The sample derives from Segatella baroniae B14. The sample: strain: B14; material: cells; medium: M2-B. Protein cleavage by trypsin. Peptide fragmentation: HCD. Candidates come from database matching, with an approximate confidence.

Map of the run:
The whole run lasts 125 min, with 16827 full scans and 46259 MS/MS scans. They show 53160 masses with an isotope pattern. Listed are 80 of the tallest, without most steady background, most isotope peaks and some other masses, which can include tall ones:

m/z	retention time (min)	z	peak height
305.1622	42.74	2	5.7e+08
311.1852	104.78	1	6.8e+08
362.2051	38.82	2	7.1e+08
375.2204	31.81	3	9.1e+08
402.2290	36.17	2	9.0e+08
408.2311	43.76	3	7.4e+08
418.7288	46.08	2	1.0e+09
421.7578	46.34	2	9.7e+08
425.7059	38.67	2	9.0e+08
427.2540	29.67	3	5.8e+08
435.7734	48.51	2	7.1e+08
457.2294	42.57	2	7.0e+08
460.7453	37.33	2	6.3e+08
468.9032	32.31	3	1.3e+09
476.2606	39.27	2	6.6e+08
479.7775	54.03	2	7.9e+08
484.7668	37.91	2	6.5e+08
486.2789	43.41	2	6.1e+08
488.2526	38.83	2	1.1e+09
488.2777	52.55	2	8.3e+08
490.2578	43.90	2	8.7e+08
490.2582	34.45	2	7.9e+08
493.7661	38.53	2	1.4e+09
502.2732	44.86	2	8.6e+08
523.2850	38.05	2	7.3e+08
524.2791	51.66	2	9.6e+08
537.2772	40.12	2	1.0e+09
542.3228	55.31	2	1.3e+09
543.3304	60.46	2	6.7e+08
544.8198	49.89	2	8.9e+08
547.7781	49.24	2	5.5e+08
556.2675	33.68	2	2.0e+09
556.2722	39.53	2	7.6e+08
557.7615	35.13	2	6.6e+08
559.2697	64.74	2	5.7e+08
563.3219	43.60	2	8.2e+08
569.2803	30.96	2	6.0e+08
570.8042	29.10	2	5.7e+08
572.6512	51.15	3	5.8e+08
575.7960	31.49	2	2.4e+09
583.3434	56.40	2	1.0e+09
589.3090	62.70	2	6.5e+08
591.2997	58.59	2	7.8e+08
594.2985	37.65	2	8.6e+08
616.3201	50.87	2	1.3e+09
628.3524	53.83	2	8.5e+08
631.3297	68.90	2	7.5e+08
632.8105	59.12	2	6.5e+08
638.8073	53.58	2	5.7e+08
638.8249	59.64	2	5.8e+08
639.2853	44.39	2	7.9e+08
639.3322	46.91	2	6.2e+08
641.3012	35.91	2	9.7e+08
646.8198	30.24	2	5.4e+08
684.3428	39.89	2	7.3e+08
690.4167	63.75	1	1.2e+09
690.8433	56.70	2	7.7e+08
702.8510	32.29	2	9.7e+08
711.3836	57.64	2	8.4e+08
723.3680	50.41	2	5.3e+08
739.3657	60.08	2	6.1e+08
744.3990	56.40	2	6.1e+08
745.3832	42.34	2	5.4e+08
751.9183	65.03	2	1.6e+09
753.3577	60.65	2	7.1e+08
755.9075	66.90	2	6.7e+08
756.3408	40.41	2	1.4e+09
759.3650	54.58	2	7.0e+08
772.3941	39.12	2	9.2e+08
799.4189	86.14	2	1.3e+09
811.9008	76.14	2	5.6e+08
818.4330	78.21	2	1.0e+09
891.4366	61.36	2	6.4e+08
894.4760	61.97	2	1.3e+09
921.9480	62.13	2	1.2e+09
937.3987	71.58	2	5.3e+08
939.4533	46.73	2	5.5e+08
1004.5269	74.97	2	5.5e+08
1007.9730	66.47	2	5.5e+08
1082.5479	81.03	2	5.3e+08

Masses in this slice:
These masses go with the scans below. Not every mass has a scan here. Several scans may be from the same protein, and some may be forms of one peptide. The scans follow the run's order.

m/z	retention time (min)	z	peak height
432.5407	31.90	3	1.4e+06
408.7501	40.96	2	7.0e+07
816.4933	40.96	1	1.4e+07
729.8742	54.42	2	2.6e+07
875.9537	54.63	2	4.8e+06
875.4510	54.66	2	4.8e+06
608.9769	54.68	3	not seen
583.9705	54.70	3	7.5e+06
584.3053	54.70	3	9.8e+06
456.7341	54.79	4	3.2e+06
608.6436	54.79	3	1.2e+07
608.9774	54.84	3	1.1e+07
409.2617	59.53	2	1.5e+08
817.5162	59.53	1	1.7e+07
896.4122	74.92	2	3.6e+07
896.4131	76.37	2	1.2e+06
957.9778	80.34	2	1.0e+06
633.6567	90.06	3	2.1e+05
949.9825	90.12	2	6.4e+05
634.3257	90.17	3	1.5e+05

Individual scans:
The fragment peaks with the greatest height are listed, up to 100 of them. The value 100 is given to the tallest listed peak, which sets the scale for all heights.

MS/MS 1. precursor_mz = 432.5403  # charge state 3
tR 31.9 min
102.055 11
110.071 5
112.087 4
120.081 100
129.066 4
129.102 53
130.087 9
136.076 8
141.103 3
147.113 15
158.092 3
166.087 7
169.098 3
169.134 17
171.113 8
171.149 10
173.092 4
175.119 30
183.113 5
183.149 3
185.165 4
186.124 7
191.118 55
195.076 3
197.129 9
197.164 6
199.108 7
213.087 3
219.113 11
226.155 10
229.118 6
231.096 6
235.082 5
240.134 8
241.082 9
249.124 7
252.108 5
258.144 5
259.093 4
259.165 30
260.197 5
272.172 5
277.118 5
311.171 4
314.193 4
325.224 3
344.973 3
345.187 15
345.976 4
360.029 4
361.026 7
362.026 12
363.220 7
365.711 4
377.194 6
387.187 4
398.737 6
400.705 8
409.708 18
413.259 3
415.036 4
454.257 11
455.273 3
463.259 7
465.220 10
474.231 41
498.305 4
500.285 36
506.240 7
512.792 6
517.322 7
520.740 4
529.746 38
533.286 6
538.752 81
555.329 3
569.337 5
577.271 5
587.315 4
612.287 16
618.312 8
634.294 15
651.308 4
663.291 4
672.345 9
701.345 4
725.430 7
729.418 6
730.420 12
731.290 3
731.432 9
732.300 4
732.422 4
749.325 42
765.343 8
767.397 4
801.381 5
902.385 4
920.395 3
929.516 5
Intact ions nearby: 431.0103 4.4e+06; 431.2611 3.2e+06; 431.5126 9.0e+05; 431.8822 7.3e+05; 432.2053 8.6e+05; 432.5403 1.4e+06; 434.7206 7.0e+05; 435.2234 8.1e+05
What it could be:
1. AFEEEGDSVRR as its M+1 isotope (high, 99%)
Source protein: SusD/RagB family protein (PBR_0284, D8DV05, Segatella baroniae)
Marked peaks:
120.081,imm(F)
538.752,y9++
191.118,a2
474.231,y8++
529.746,y9-H2O++
175.119,y1
259.165,y4++
409.708,y7++
612.287,y10++
345.187,y6++
219.113,b2
102.055,imm(E)
465.220,y8-H2O++
241.082,internal EE-H2O
672.345,y6-NH3
400.705,y7-H2O++
249.124,internal FE-CO
517.322,y4
231.096,internal EE-CO
277.118,internal FE
801.381,y7-NH3
314.193,y2-NH3
259.093,internal EE
112.087,imm(R-NH3)
158.092,y1-NH3
413.259,y3-NH3

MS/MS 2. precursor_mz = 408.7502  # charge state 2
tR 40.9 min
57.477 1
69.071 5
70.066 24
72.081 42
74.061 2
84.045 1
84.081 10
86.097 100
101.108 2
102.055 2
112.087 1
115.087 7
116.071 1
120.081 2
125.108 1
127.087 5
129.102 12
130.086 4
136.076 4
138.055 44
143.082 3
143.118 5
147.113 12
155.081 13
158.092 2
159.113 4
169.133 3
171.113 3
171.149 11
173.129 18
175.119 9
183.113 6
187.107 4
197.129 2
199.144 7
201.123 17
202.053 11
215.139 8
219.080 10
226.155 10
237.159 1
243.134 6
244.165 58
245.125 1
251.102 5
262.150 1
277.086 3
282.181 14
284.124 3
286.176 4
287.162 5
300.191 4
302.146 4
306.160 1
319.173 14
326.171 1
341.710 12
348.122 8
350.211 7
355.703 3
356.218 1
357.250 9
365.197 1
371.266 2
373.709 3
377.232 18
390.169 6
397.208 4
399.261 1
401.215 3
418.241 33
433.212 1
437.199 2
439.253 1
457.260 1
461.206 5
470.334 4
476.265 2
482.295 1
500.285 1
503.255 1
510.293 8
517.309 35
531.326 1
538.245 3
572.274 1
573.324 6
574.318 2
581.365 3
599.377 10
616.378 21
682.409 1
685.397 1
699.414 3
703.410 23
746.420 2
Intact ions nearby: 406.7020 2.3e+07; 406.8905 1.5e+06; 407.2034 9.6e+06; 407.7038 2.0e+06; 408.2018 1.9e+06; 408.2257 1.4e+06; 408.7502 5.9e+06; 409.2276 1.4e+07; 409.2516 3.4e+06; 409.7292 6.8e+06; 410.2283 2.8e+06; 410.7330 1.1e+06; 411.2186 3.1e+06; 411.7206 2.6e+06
What it could be:
1. ISVVVGSR (high, 99%)
Source protein: SusD/RagB family protein (PBR_0284, D8DV05, Segatella baroniae)
Marked peaks:
86.097,imm(L/I)
72.081,imm(V)
517.309,y5
418.241,y4
703.410,y7
616.378,y6
173.129,a2
201.123,b2
282.181,b3-H2O
319.173,y3
171.149,internal VV-CO
175.119,y1
199.144,internal VV
183.113,b2-H2O
159.113,internal SV-CO
187.107,internal SV
286.176,internal SVV
302.146,y3-NH3
300.191,b3
401.215,y4-NH3
158.092,y1-NH3
371.266,a4
685.397,y7-H2O
112.087,imm(R-NH3)
262.150,y2
399.261,b4
245.125,y2-NH3
500.285,y5-NH3
Looks chimeric with: AM(ox)ELLPK, charge 2, m/z 409.23; its peaks: y1 147.113, b2 219.080, y2 244.165, b3 348.122, y3 357.250, b4 461.206, y4 470.334, y5 599.377

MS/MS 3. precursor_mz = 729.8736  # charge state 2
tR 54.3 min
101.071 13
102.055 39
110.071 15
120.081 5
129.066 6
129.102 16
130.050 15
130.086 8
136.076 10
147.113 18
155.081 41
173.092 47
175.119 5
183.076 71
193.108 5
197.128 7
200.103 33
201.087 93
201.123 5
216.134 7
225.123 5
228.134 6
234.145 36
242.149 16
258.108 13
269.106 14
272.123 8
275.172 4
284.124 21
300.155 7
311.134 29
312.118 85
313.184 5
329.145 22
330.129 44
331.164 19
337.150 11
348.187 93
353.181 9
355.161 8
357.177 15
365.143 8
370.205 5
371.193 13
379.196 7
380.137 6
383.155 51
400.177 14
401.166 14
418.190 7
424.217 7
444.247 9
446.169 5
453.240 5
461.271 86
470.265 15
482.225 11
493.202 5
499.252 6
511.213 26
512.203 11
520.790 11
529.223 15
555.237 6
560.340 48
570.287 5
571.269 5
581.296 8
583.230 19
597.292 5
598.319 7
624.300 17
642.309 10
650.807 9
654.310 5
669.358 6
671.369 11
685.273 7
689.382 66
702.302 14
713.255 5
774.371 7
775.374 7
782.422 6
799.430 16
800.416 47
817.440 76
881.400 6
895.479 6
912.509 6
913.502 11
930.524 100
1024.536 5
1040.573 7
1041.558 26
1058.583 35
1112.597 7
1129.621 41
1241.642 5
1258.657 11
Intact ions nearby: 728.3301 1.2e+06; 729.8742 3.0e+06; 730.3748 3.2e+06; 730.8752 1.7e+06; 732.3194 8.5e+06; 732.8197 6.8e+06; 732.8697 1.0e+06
What it could be:
1. EAEAQLQEVINSK (high, 99%)
Source protein: SusD/RagB family protein (PBR_0284, D8DV05, Segatella baroniae)
Marked peaks:
930.524,y8
348.187,y3
201.087,b2
461.271,y4
312.118,b3-H2O
817.440,y7
183.076,b2-H2O
689.382,y6
383.155,b4-H2O
560.340,y5
800.416,y7-NH3
173.092,a2
330.129,b3
1129.621,y10
102.055,a1
234.145,y2
1058.583,y9
200.103,internal AQ
311.134,internal EAQ-H2O
1041.558,y9-NH3
511.213,b5-H2O
329.145,internal EAQ
331.164,y3-NH3
147.113,y1
624.300,b6-H2O
799.430,y7-H2O
129.102,y1-H2O
242.149,internal QL
529.223,b5
357.177,internal QEV
401.166,b4
258.108,internal QE
371.193,internal LQE
101.071,imm(Q)
520.790,y9-H2O++
512.203,b5-NH3
913.502,y8-NH3
1258.657,y11
671.369,y6-H2O
642.309,b6
444.247,y4-NH3
353.181,internal LQE-H2O
130.086,y1-NH3
272.123,internal AEA
216.134,y2-H2O
1040.573,y9-H2O
1112.597,y10-NH3
912.509,y8-H2O
881.400,b8-H2O
228.134,internal IN
499.252,internal QLQE
313.184,internal AQL
370.205,internal QLQ
1241.642,y11-NH3

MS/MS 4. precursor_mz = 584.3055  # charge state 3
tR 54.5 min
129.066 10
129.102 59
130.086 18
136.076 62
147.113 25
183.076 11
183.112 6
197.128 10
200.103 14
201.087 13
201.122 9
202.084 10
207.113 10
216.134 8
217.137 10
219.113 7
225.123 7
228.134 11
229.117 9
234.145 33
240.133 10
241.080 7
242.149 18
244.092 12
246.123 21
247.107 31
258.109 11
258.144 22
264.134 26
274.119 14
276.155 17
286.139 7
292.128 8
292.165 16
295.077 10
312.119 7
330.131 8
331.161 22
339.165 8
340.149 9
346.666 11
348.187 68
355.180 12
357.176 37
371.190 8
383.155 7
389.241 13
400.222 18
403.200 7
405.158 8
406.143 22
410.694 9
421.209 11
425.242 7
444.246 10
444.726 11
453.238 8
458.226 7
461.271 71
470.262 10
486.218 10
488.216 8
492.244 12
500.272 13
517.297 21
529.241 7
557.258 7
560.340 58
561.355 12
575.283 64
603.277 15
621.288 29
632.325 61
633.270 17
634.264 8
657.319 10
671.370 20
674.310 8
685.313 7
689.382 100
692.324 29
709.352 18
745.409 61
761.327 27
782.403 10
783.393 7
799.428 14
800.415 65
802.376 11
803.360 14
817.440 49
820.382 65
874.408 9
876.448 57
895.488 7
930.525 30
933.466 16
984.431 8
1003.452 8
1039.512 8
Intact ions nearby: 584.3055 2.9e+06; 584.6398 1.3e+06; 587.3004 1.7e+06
What it could be:
1. YKEAEAQLQEVINSK as its M+1 isotope (high, 99%)
Source protein: SusD/RagB family protein (PBR_0284, D8DV05, Segatella baroniae)
Marked peaks:
689.382,y6
461.271,y4
348.187,y3
800.415,y7-NH3
820.382,b7
136.076,imm(Y)
129.102,y1-H2O
560.340,y5
817.440,y7
357.176,internal QEV
234.145,y2
930.525,y8
692.324,b6
621.288,b5
147.113,y1
258.144,internal KE
331.161,y3-NH3
671.370,y6-H2O
242.149,internal QL
400.222,y7-H2O++
130.086,y1-NH3
933.466,b8
292.165,b2
603.277,b5-H2O
803.360,b7-NH3
799.428,y7-H2O
200.103,internal AQ
201.087,internal EA
492.244,b4
258.109,internal QE
346.666,b6++
183.076,internal EA-H2O
228.134,internal IN
421.209,b3
802.376,b7-H2O
470.262,internal LQEV
240.133,internal KE-H2O
444.246,y4-NH3
410.694,b7++
229.117,internal EV
201.122,internal EV-CO
674.310,b6-H2O
371.190,internal LQE
330.131,internal EAE
339.165,internal QEV-H2O
216.134,y2-H2O
458.226,internal KEAE
312.119,internal EAE-H2O
403.200,b3-H2O

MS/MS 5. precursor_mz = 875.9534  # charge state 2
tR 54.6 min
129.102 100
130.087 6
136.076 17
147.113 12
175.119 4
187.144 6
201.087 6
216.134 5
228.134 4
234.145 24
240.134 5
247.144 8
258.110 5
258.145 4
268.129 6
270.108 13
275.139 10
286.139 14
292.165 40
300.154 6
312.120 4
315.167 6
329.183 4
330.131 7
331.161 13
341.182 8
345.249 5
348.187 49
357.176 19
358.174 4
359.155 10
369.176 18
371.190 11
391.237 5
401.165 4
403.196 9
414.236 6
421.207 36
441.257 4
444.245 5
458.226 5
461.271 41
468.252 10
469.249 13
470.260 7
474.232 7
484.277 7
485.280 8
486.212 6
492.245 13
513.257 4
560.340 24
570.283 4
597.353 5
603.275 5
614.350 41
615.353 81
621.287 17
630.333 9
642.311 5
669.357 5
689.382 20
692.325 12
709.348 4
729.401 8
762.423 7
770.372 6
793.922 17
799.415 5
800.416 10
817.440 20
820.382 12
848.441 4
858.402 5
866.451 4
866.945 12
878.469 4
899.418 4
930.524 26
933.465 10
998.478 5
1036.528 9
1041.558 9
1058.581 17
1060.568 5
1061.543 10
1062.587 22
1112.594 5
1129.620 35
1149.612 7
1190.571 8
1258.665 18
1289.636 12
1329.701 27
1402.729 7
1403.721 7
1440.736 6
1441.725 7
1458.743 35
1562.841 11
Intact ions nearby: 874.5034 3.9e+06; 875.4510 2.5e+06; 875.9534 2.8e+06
What it could be:
1. YKEAEAQLQEVINSK as its M+1 isotope (high, 99%)
Source protein: SusD/RagB family protein (PBR_0284, D8DV05, Segatella baroniae)
Marked peaks:
129.102,y1-H2O
348.187,y3
461.271,y4
292.165,b2
421.207,b3
1129.620,y10
1458.743,y13
1329.701,y12
930.524,y8
560.340,y5
234.145,y2
689.382,y6
817.440,y7
357.176,internal QEV
1258.665,y11
1058.581,y9
136.076,imm(Y)
793.922,y14++
621.287,b5
331.161,y3-NH3
492.245,b4
147.113,y1
820.382,b7
692.325,b6
1289.636,b11
866.945,precursor-NH3++
371.190,internal LQE
933.465,b8
800.416,y7-NH3
275.139,b2-NH3
403.196,b3-H2O
1041.558,y9-NH3
1190.571,b10
1441.725,y13-NH3
1403.721,b12 isotope
474.232,b4-H2O
1402.729,b12
470.260,internal LQEV
330.131,internal EAE
1440.736,y13-H2O
315.167,internal INS
414.236,internal VINS
130.087,y1-NH3
201.087,internal EA
216.134,y2-H2O
240.134,internal KE-H2O
258.110,internal QE
603.275,b5-H2O
444.245,y4-NH3
458.226,internal KEAE
1112.594,y10-NH3
258.145,internal KE
866.451,precursor-H2O++
329.183,internal KEA
228.134,internal IN
312.120,internal EAE-H2O
401.165,internal EAEA

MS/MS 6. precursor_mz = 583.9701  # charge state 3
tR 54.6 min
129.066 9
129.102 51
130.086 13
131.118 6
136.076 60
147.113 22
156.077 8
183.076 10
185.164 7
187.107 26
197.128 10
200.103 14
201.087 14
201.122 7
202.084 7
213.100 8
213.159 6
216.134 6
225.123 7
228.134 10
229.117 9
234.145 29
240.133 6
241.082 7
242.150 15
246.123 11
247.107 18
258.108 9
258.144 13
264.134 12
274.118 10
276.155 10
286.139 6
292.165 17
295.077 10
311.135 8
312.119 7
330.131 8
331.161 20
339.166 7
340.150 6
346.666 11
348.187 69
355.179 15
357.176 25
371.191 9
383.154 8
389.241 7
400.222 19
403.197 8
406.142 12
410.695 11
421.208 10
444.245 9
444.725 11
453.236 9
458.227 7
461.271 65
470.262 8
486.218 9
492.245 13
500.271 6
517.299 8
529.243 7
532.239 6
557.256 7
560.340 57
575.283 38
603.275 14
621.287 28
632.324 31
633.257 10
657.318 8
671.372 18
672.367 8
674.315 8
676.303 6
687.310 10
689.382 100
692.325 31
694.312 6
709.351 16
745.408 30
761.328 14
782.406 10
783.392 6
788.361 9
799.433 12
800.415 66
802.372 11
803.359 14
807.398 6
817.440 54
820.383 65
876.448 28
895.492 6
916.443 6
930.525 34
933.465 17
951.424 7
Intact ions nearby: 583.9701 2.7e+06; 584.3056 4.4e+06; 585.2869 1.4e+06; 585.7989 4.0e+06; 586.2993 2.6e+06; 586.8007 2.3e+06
Compared with scan 3, this peptide measures about 291.16 Da heavier. The peaks in common include scan 3's y1, y2, y3, y4, y5, y6, y7 and y8. Moved by the same mass: that scan's b2 to 492.245 (b4 here), b3 to 621.287 (b5 here), b4 to 692.325 (b6 here), b5 to 820.383 (b7 here), b6 to 933.465 (b8 here).
What it could be:
1. YKEAEAQLQEVINSK (high, 99%)
Source protein: SusD/RagB family protein (PBR_0284, D8DV05, Segatella baroniae)
Marked peaks:
689.382,y6
348.187,y3
800.415,y7-NH3
461.271,y4
820.383,b7
136.076,imm(Y)
560.340,y5
817.440,y7
129.102,y1-H2O
930.525,y8
692.325,b6
234.145,y2
621.287,b5
357.176,internal QEV
147.113,y1
331.161,y3-NH3
400.222,y7-H2O++
671.372,y6-H2O
933.465,b8
292.165,b2
242.150,internal QL
200.103,internal AQ
803.359,b7-NH3
603.275,b5-H2O
201.087,internal EA
130.086,y1-NH3
258.144,internal KE
492.245,b4
799.433,y7-H2O
346.666,b6++
802.372,b7-H2O
410.695,b7++
421.208,b3
228.134,internal IN
183.076,internal EA-H2O
258.108,internal QE
444.245,y4-NH3
371.191,internal LQE
229.117,internal EV
674.315,b6-H2O
470.262,internal LQEV
330.131,internal EAE
403.197,b3-H2O
202.084,internal NS
312.119,internal EAE-H2O
458.227,b8-H2O++
185.164,internal VI-CO
339.166,internal QEV-H2O
201.122,internal EV-CO
216.134,y2-H2O
213.159,internal VI
240.133,internal KE-H2O
916.443,b8-NH3

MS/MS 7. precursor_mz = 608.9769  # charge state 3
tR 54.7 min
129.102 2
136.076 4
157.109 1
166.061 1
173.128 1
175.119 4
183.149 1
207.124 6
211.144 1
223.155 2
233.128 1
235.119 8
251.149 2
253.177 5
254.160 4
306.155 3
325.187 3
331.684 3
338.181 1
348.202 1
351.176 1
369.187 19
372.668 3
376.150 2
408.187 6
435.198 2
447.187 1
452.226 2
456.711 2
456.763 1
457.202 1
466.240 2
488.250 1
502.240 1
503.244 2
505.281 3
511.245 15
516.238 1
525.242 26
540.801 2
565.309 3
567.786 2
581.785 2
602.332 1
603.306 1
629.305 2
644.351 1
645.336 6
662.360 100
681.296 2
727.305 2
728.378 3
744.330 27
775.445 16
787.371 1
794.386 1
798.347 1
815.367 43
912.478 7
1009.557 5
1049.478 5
What it could be:
1. RPDPYDAPHIPLNYR as its M+1 isotope (high, 99%)
Source protein: SusD/RagB family protein (PBR_0284, D8DV05, Segatella baroniae)
Marked peaks:
662.360,y5
815.367,b7
744.330,b6
525.242,b9++
369.187,b3
775.445,y6
235.119,internal PH
408.187,b7++
207.124,internal PH-CO
645.336,y5-NH3
1049.478,b9
1009.557,y8
254.160,b2
175.119,y1
136.076,imm(Y)
505.281,y8++
728.378,y12++
565.309,y4
325.187,internal PLN
331.684,y5++
372.668,b6++
306.155,internal APH
376.150,internal DPY
456.711,b8++
223.155,internal HI-CO
581.785,b10++
251.149,internal HI
452.226,y3
435.198,y3-NH3
681.296,internal PYDAPH
727.305,b6-NH3
629.305,b5
540.801,y9++
466.240,b4
787.371,a7
798.347,b7-NH3
348.202,internal PHI
183.149,internal IP-CO
516.238,b9-H2O++
447.187,internal PYDA
488.250,internal PLNY
338.181,y2
351.176,b3-H2O
157.109,y1-H2O
211.144,internal IP

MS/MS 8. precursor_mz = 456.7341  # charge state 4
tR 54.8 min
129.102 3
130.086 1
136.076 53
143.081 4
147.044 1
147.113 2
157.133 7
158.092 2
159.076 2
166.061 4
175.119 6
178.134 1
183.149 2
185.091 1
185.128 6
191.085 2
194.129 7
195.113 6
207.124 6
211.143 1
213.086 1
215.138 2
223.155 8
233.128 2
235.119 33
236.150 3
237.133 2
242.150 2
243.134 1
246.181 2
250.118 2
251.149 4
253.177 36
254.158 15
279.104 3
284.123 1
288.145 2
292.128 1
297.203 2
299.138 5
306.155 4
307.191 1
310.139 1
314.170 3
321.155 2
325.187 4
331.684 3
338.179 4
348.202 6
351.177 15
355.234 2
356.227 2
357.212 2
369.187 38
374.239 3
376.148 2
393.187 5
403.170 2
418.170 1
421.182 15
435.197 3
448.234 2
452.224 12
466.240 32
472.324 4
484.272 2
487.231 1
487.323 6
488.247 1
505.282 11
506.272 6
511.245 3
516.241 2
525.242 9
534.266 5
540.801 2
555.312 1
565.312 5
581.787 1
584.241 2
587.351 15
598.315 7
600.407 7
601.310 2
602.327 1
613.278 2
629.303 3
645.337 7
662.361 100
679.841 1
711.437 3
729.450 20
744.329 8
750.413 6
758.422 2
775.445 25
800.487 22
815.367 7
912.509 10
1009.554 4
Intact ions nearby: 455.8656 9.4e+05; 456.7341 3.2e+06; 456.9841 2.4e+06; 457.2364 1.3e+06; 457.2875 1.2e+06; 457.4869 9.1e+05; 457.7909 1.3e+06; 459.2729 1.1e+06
What it could be:
1. RPDPYDAPHIPLNYR (high, 99%)
Source protein: SusD/RagB family protein (PBR_0284, D8DV05, Segatella baroniae)
Marked peaks:
662.361,y5
136.076,imm(Y)
369.187,b3
235.119,internal PH
466.240,b4
775.445,y6
351.177,b3-H2O
254.158,b2
421.182,internal DAPH
452.224,y3
505.282,y8++
912.509,y7
525.242,b9++
744.329,b6
223.155,internal HI-CO
645.337,y5-NH3
815.367,b7
598.315,y10++
207.124,internal PH-CO
348.202,internal PHI
175.119,y1
565.312,y4
251.149,internal HI
338.179,y2
306.155,internal APH
1009.554,y8
325.187,internal PLN
435.197,y3-NH3
236.150,b2-H2O
629.303,b5
331.684,y5++
376.148,internal DPY
183.149,internal IP-CO
321.155,y2-NH3
540.801,y9++
758.422,y6-NH3
158.092,y1-NH3
516.241,b9-H2O++
237.133,b2-NH3
448.234,b4-H2O
601.310,a5
679.841,y11++
185.091,internal PD-CO
488.247,internal PLNY
581.787,b10++
284.123,internal DAP
213.086,internal PD
310.139,internal PDP
211.143,internal IP
Looks chimeric with: IAEILQVK, charge 2, m/z 457.29; its peaks: y1 147.113, b2 185.128, y2 246.181, b3 314.170, y3 374.239, y4 487.323, y5 600.407, y6 729.450, y7 800.487

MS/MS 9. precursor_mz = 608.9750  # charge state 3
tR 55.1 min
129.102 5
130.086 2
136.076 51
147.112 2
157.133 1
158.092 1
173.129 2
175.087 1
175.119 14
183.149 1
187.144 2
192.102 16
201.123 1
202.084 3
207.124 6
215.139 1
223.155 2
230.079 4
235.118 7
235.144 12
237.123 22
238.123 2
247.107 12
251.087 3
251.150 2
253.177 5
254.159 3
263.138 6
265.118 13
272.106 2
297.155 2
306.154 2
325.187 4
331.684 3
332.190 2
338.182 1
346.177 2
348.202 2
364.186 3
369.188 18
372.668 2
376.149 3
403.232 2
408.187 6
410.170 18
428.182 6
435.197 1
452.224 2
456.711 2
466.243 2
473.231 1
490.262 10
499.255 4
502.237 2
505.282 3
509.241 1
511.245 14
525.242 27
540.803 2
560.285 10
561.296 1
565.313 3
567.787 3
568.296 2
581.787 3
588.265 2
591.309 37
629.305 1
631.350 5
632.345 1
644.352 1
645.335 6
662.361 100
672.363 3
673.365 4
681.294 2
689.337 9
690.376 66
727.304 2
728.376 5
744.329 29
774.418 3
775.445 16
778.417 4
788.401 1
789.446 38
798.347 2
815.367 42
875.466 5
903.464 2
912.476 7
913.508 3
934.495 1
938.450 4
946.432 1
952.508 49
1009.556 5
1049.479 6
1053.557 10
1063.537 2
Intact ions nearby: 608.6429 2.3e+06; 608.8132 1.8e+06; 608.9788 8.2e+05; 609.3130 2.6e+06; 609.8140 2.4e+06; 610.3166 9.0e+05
What it could be:
1. RPDPYDAPHIPLNYR as its M+1 isotope (high, 99%)
Source protein: SusD/RagB family protein (PBR_0284, D8DV05, Segatella baroniae)
Marked peaks:
662.361,y5
136.076,imm(Y)
815.367,b7
744.329,b6
525.242,b9++
369.188,b3
775.445,y6
175.119,y1
235.118,internal PH
408.187,b7++
1049.479,b9
207.124,internal PH-CO
645.335,y5-NH3
1009.556,y8
728.376,y12++
325.187,internal PLN
254.159,b2
565.313,y4
505.282,y8++
331.684,y5++
376.149,internal DPY
581.787,b10++
251.150,internal HI
372.668,b6++
223.155,internal HI-CO
452.224,y3
456.711,b8++
727.304,b6-NH3
306.154,internal APH
681.294,internal PYDAPH
348.202,internal PHI
798.347,b7-NH3
540.803,y9++
466.243,b4
435.197,y3-NH3
338.182,y2
629.305,b5
158.092,y1-NH3

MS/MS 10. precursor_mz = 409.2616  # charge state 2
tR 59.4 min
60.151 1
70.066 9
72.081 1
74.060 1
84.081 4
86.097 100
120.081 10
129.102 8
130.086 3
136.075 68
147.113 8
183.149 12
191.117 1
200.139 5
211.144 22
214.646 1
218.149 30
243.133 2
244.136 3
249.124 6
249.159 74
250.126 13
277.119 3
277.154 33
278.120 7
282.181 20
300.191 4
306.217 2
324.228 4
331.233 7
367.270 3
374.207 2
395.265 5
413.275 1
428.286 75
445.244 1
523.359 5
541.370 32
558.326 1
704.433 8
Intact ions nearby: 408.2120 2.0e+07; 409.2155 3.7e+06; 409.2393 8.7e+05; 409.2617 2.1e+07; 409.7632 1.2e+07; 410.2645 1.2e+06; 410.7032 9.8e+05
What it could be:
1. LYIPLAK (high, 99%)
Source protein: SusD/RagB family protein (PBR_0284, D8DV05, Segatella baroniae)
Marked peaks:
86.097,imm(L/I)
428.286,y4
249.159,a2
136.075,imm(Y)
277.154,b2
541.370,y5
218.149,y2
211.144,internal IP
282.181,internal PLA
183.149,internal IP-CO
70.066,imm(P)
129.102,y1-H2O
704.433,y6
147.113,y1
331.233,y3
200.139,y2-H2O
395.265,internal IPLA
84.081,imm(K-NH3)
324.228,internal IPL
130.086,y1-NH3
374.207,internal YIP
214.646,y4++

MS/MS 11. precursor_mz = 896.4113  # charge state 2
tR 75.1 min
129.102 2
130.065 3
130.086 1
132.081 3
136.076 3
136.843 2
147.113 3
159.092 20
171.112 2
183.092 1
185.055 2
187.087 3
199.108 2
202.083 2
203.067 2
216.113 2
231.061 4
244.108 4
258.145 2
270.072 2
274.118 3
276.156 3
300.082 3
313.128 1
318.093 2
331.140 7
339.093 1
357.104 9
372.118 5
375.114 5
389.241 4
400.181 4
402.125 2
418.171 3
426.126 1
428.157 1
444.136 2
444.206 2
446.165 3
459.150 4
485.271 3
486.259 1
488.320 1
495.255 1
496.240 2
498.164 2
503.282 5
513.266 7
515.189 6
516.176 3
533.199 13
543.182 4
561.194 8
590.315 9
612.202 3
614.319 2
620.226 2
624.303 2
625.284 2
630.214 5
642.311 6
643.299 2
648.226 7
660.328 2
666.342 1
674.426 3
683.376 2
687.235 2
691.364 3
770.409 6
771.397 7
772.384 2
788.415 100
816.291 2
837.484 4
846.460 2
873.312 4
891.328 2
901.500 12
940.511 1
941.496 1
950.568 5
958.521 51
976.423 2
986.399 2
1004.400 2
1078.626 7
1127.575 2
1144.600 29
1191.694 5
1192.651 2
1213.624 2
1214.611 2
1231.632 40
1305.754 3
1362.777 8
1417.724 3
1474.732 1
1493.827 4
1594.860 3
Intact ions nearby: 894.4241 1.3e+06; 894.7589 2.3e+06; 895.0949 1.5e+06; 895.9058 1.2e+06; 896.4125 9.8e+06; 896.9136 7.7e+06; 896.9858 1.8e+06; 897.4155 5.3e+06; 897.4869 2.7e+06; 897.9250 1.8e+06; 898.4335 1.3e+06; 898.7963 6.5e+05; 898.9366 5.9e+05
What it could be:
1. DDSGWSWGLPTSNLEK (high, 99%)
Source protein: SusD/RagB family protein (PBR_0284, D8DV05, Segatella baroniae)
Marked peaks:
788.415,y7
958.521,y9
1231.632,y11
1144.600,y10
159.092,imm(W)
533.199,a5
901.500,y8
357.104,b4-H2O
590.315,y5
561.194,b5
513.266,internal PTSNL
648.226,b6
331.140,internal SGW
642.311,internal PTSNLE
770.409,y7-H2O
375.114,b4
503.282,y4
630.214,b6-H2O
231.061,b2
244.108,internal GW
400.181,internal PTSN
389.241,y3
873.312,b8-H2O
543.182,b5-H2O
691.364,y6
485.271,y4-H2O
418.171,internal SGWS
300.082,b3-H2O
274.118,internal WS
147.113,y1
446.165,internal DSGW
276.156,y2
1417.724,y12
986.399,b9-H2O
816.291,b7-H2O
199.108,internal PT
1213.624,y11-H2O
129.102,y1-H2O
258.145,y2-H2O
1127.575,y10-NH3
891.328,b8
318.093,b3
203.067,a2
444.206,internal SNLE
1214.611,y11-NH3
171.112,internal GL
202.083,internal SN
216.113,internal GW-CO
772.384,y14-H2O++
940.511,y9-H2O
1474.732,y13
941.496,y9-NH3
486.259,y4-NH3
313.128,internal SGW-H2O
130.086,y1-NH3

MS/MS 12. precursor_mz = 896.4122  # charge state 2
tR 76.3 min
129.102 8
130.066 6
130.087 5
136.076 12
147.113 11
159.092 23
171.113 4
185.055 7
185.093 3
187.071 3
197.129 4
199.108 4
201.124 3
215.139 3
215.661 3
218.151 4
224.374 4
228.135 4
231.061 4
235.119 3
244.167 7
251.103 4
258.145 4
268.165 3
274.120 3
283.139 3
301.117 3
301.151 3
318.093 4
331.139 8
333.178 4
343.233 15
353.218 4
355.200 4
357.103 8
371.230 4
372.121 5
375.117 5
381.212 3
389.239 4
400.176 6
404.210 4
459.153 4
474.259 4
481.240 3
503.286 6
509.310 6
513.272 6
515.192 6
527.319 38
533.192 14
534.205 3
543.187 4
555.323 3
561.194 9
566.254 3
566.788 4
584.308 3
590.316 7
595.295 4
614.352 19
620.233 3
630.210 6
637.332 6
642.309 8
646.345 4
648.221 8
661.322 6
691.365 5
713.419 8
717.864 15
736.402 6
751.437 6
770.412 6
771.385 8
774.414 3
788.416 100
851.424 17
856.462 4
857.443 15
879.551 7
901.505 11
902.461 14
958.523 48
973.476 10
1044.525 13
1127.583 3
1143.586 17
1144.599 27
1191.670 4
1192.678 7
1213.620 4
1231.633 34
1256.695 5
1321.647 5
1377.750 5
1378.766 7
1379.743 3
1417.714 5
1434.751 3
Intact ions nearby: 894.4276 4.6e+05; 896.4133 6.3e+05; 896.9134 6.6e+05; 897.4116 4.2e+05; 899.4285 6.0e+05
Same precursor as scan 11. The peaks in common include scan 11's y5, y6, y7, y8, y9, y10, y11 and y12.
What it could be:
1. DDSGWSWGLPTSNLEK (high, 99%)
Source protein: SusD/RagB family protein (PBR_0284, D8DV05, Segatella baroniae)
Marked peaks:
788.416,y7
958.523,y9
1231.633,y11
1144.599,y10
159.092,imm(W)
901.505,y8
147.113,y1
561.194,b5
642.309,internal PTSNLE
331.139,internal SGW
771.385,y7-NH3
129.102,y1-H2O
648.221,b6
357.103,b4-H2O
590.316,y5
630.210,b6-H2O
770.412,y7-H2O
503.286,y4
691.365,y6
130.087,y1-NH3
1417.714,y12
375.117,b4
231.061,b2
171.113,internal GL
543.187,b5-H2O
228.135,internal NL
389.239,y3
1213.620,y11-H2O
258.145,y2-H2O
199.108,internal PT
318.093,b3
371.230,y3-H2O
268.165,internal GLP
274.120,internal WS
620.233,a6
1127.583,y10-NH3

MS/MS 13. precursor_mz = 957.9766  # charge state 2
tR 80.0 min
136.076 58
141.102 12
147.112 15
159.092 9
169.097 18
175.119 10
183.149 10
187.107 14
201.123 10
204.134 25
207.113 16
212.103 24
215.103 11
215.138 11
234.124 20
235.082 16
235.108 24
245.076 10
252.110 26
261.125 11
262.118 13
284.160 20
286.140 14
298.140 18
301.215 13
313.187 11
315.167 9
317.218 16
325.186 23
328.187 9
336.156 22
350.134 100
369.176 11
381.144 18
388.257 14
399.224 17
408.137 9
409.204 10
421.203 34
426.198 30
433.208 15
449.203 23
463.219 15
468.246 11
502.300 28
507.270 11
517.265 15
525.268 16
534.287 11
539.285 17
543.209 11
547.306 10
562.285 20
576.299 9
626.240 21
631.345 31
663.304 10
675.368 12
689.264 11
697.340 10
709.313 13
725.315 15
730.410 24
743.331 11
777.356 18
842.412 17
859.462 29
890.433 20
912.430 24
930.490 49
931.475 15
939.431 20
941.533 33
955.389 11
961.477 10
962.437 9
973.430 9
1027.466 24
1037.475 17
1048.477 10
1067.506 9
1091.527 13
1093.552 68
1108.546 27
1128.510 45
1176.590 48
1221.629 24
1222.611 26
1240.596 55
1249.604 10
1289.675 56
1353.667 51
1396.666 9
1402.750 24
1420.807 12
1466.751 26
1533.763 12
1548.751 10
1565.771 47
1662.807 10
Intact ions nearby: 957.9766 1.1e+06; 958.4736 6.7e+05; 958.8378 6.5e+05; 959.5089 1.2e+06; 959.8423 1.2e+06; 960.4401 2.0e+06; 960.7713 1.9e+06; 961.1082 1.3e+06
What it could be:
1. YADVLLM(ox)YAEVENALGK (high, 99%)
Source protein: SusD/RagB family protein (PBR_0284, D8DV05, Segatella baroniae)
Marked peaks:
350.134,b3
1093.552,y10
136.076,imm(Y)
1289.675,y12-CH4SO
1240.596,y11
1353.667,y12
930.490,y9
1176.590,y11-CH4SO
631.345,y6
859.462,y8
502.300,y5
1466.751,y13
204.134,y2
235.108,b2
1402.750,y13-CH4SO
730.410,y7
449.203,b4
562.285,b5
842.412,y8-NH3
399.224,internal ADVL
317.218,y3
207.113,a2
147.112,y1
463.219,internal YAEV
187.107,y2-NH3
286.140,internal ADV
388.257,y4
675.368,b6
328.187,internal DVL

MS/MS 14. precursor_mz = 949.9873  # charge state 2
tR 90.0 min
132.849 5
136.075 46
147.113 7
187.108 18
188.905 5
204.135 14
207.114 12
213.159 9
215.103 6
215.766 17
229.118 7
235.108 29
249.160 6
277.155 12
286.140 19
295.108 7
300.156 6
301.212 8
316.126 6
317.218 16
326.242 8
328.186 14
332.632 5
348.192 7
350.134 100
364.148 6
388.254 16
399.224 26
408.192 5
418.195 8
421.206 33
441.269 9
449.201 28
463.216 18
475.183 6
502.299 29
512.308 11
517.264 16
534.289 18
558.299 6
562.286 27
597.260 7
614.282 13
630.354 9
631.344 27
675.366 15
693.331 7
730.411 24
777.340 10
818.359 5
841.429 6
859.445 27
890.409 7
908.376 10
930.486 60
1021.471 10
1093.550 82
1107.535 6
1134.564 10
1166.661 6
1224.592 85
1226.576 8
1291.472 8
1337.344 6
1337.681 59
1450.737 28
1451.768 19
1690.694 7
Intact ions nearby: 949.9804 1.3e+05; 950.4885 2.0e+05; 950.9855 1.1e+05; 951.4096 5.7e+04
Against scan 13, this peptide measures about 15.98 Da lighter. Shared peaks include that scan's y3, y4, y5, y6, y7, y8, y9 and y10. Moved by the same mass: scan 13's y11 to 1224.592, y12 to 1337.681.
What it could be:
1. YADVLLMYAEVENALGK (fairly high, 90%)
Source protein: SusD/RagB family protein (PBR_0284, D8DV05, Segatella baroniae)
Marked peaks:
350.134,b3
1224.592,y11
1093.550,y10
930.486,y9
1337.681,y12
136.075,imm(Y)
421.206,a4
502.299,y5
235.108,b2
1450.737,y13
449.201,b4
859.445,y8
562.286,b5
631.344,y6
399.224,internal ADVL
730.411,y7
286.140,internal ADV
187.108,y2-NH3
534.289,a5
463.216,internal YAEV
317.218,y3
388.254,y4
675.366,b6
328.186,internal DVL
204.135,y2
207.114,a2
213.159,internal VL
441.269,internal DVLL
326.242,internal VLL
229.118,internal EV
147.113,y1
295.108,internal MY
841.429,y8-H2O
215.103,internal DV
300.156,internal AEV
364.148,internal YAE
408.192,internal LMY

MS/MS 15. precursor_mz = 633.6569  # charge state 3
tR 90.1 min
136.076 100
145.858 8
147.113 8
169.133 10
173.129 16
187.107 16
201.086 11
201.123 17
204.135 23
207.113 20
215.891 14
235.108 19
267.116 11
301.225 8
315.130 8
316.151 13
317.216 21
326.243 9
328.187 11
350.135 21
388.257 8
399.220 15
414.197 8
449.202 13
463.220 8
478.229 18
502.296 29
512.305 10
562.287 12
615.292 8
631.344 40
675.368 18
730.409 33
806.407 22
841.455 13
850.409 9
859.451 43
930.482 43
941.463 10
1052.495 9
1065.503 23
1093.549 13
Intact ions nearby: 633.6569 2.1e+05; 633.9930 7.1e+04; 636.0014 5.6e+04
Same neutral mass as scan 14, at another charge and at about the same time. The peaks in common include scan 14's y3, y4, y5, y6, y7, y8, y9 and y10.
What it could be:
1. YADVLLMYAEVENALGK (high, 99%)
Source protein: SusD/RagB family protein (PBR_0284, D8DV05, Segatella baroniae)
Marked peaks:
136.076,imm(Y)
930.482,y9
859.451,y8
631.344,y6
730.409,y7
502.296,y5
204.135,y2
806.407,b7
350.135,b3
317.216,y3
207.113,a2
235.108,b2
675.368,b6
187.107,y2-NH3
1093.549,y10
449.202,b4
562.287,b5
201.086,internal AE
328.187,internal DVL
326.243,internal VLL
315.130,internal ENA
414.197,internal VENA
388.257,y4
463.220,internal YAEV
147.113,y1

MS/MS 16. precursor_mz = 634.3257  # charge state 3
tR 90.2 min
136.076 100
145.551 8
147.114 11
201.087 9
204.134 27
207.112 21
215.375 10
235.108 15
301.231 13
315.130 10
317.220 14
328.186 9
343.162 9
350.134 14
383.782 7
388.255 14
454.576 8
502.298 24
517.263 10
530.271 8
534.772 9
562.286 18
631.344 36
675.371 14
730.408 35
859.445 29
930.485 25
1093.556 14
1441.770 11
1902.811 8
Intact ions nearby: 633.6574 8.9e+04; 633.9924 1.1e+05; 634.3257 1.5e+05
What it could be:
1. YADVLLMYAEVENALGK as its M+2 isotope (high, 99%)
Source protein: SusD/RagB family protein (PBR_0284, D8DV05, Segatella baroniae)
Marked peaks:
136.076,imm(Y)
631.344,y6
730.408,y7
859.445,y8
204.134,y2
930.485,y9
502.298,y5
207.112,a2
562.286,b5
235.108,b2
388.255,y4
675.371,b6
1093.556,y10
350.134,b3
317.220,y3
147.114,y1
315.130,internal ENA
328.186,internal DVL
201.087,internal AE
343.162,internal VEN

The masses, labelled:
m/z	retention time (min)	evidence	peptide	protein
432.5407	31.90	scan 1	AFEEEGDSVRR as its M+1 isotope	SusD/RagB family protein (D8DV05)
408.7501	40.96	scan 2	ISVVVGSR	SusD/RagB family protein (D8DV05)
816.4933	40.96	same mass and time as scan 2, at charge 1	ISVVVGSR	SusD/RagB family protein (D8DV05)
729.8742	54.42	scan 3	EAEAQLQEVINSK	SusD/RagB family protein (D8DV05)
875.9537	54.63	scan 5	YKEAEAQLQEVINSK as its M+1 isotope	SusD/RagB family protein (D8DV05)
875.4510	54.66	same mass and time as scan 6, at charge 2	YKEAEAQLQEVINSK	SusD/RagB family protein (D8DV05)
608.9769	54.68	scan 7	RPDPYDAPHIPLNYR as its M+1 isotope	SusD/RagB family protein (D8DV05)
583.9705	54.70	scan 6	YKEAEAQLQEVINSK	SusD/RagB family protein (D8DV05)
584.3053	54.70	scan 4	YKEAEAQLQEVINSK as its M+1 isotope	SusD/RagB family protein (D8DV05)
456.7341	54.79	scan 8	RPDPYDAPHIPLNYR	SusD/RagB family protein (D8DV05)
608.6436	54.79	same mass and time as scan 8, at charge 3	RPDPYDAPHIPLNYR	SusD/RagB family protein (D8DV05)
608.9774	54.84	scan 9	RPDPYDAPHIPLNYR as its M+1 isotope	SusD/RagB family protein (D8DV05)
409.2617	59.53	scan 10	LYIPLAK	SusD/RagB family protein (D8DV05)
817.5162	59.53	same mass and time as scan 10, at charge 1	LYIPLAK	SusD/RagB family protein (D8DV05)
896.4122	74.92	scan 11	DDSGWSWGLPTSNLEK	SusD/RagB family protein (D8DV05)
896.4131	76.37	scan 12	DDSGWSWGLPTSNLEK	SusD/RagB family protein (D8DV05)
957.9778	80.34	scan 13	YADVLLM(ox)YAEVENALGK	SusD/RagB family protein (D8DV05)
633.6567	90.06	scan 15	YADVLLMYAEVENALGK	SusD/RagB family protein (D8DV05)
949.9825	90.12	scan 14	YADVLLMYAEVENALGK	SusD/RagB family protein (D8DV05)
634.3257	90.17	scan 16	YADVLLMYAEVENALGK as its M+2 isotope	SusD/RagB family protein (D8DV05)

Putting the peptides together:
- Scans 1, 2, 3, 4, 5, 6, 7, 8, 9, 10, 11, 12, 13, 14, 15 and 16: 8 peptides of SusD/RagB family protein (PBR_0284, D8DV05, Segatella baroniae). These scans cover residues 245-259, 299-333, 373-394 and 398-414 of its 541 residues.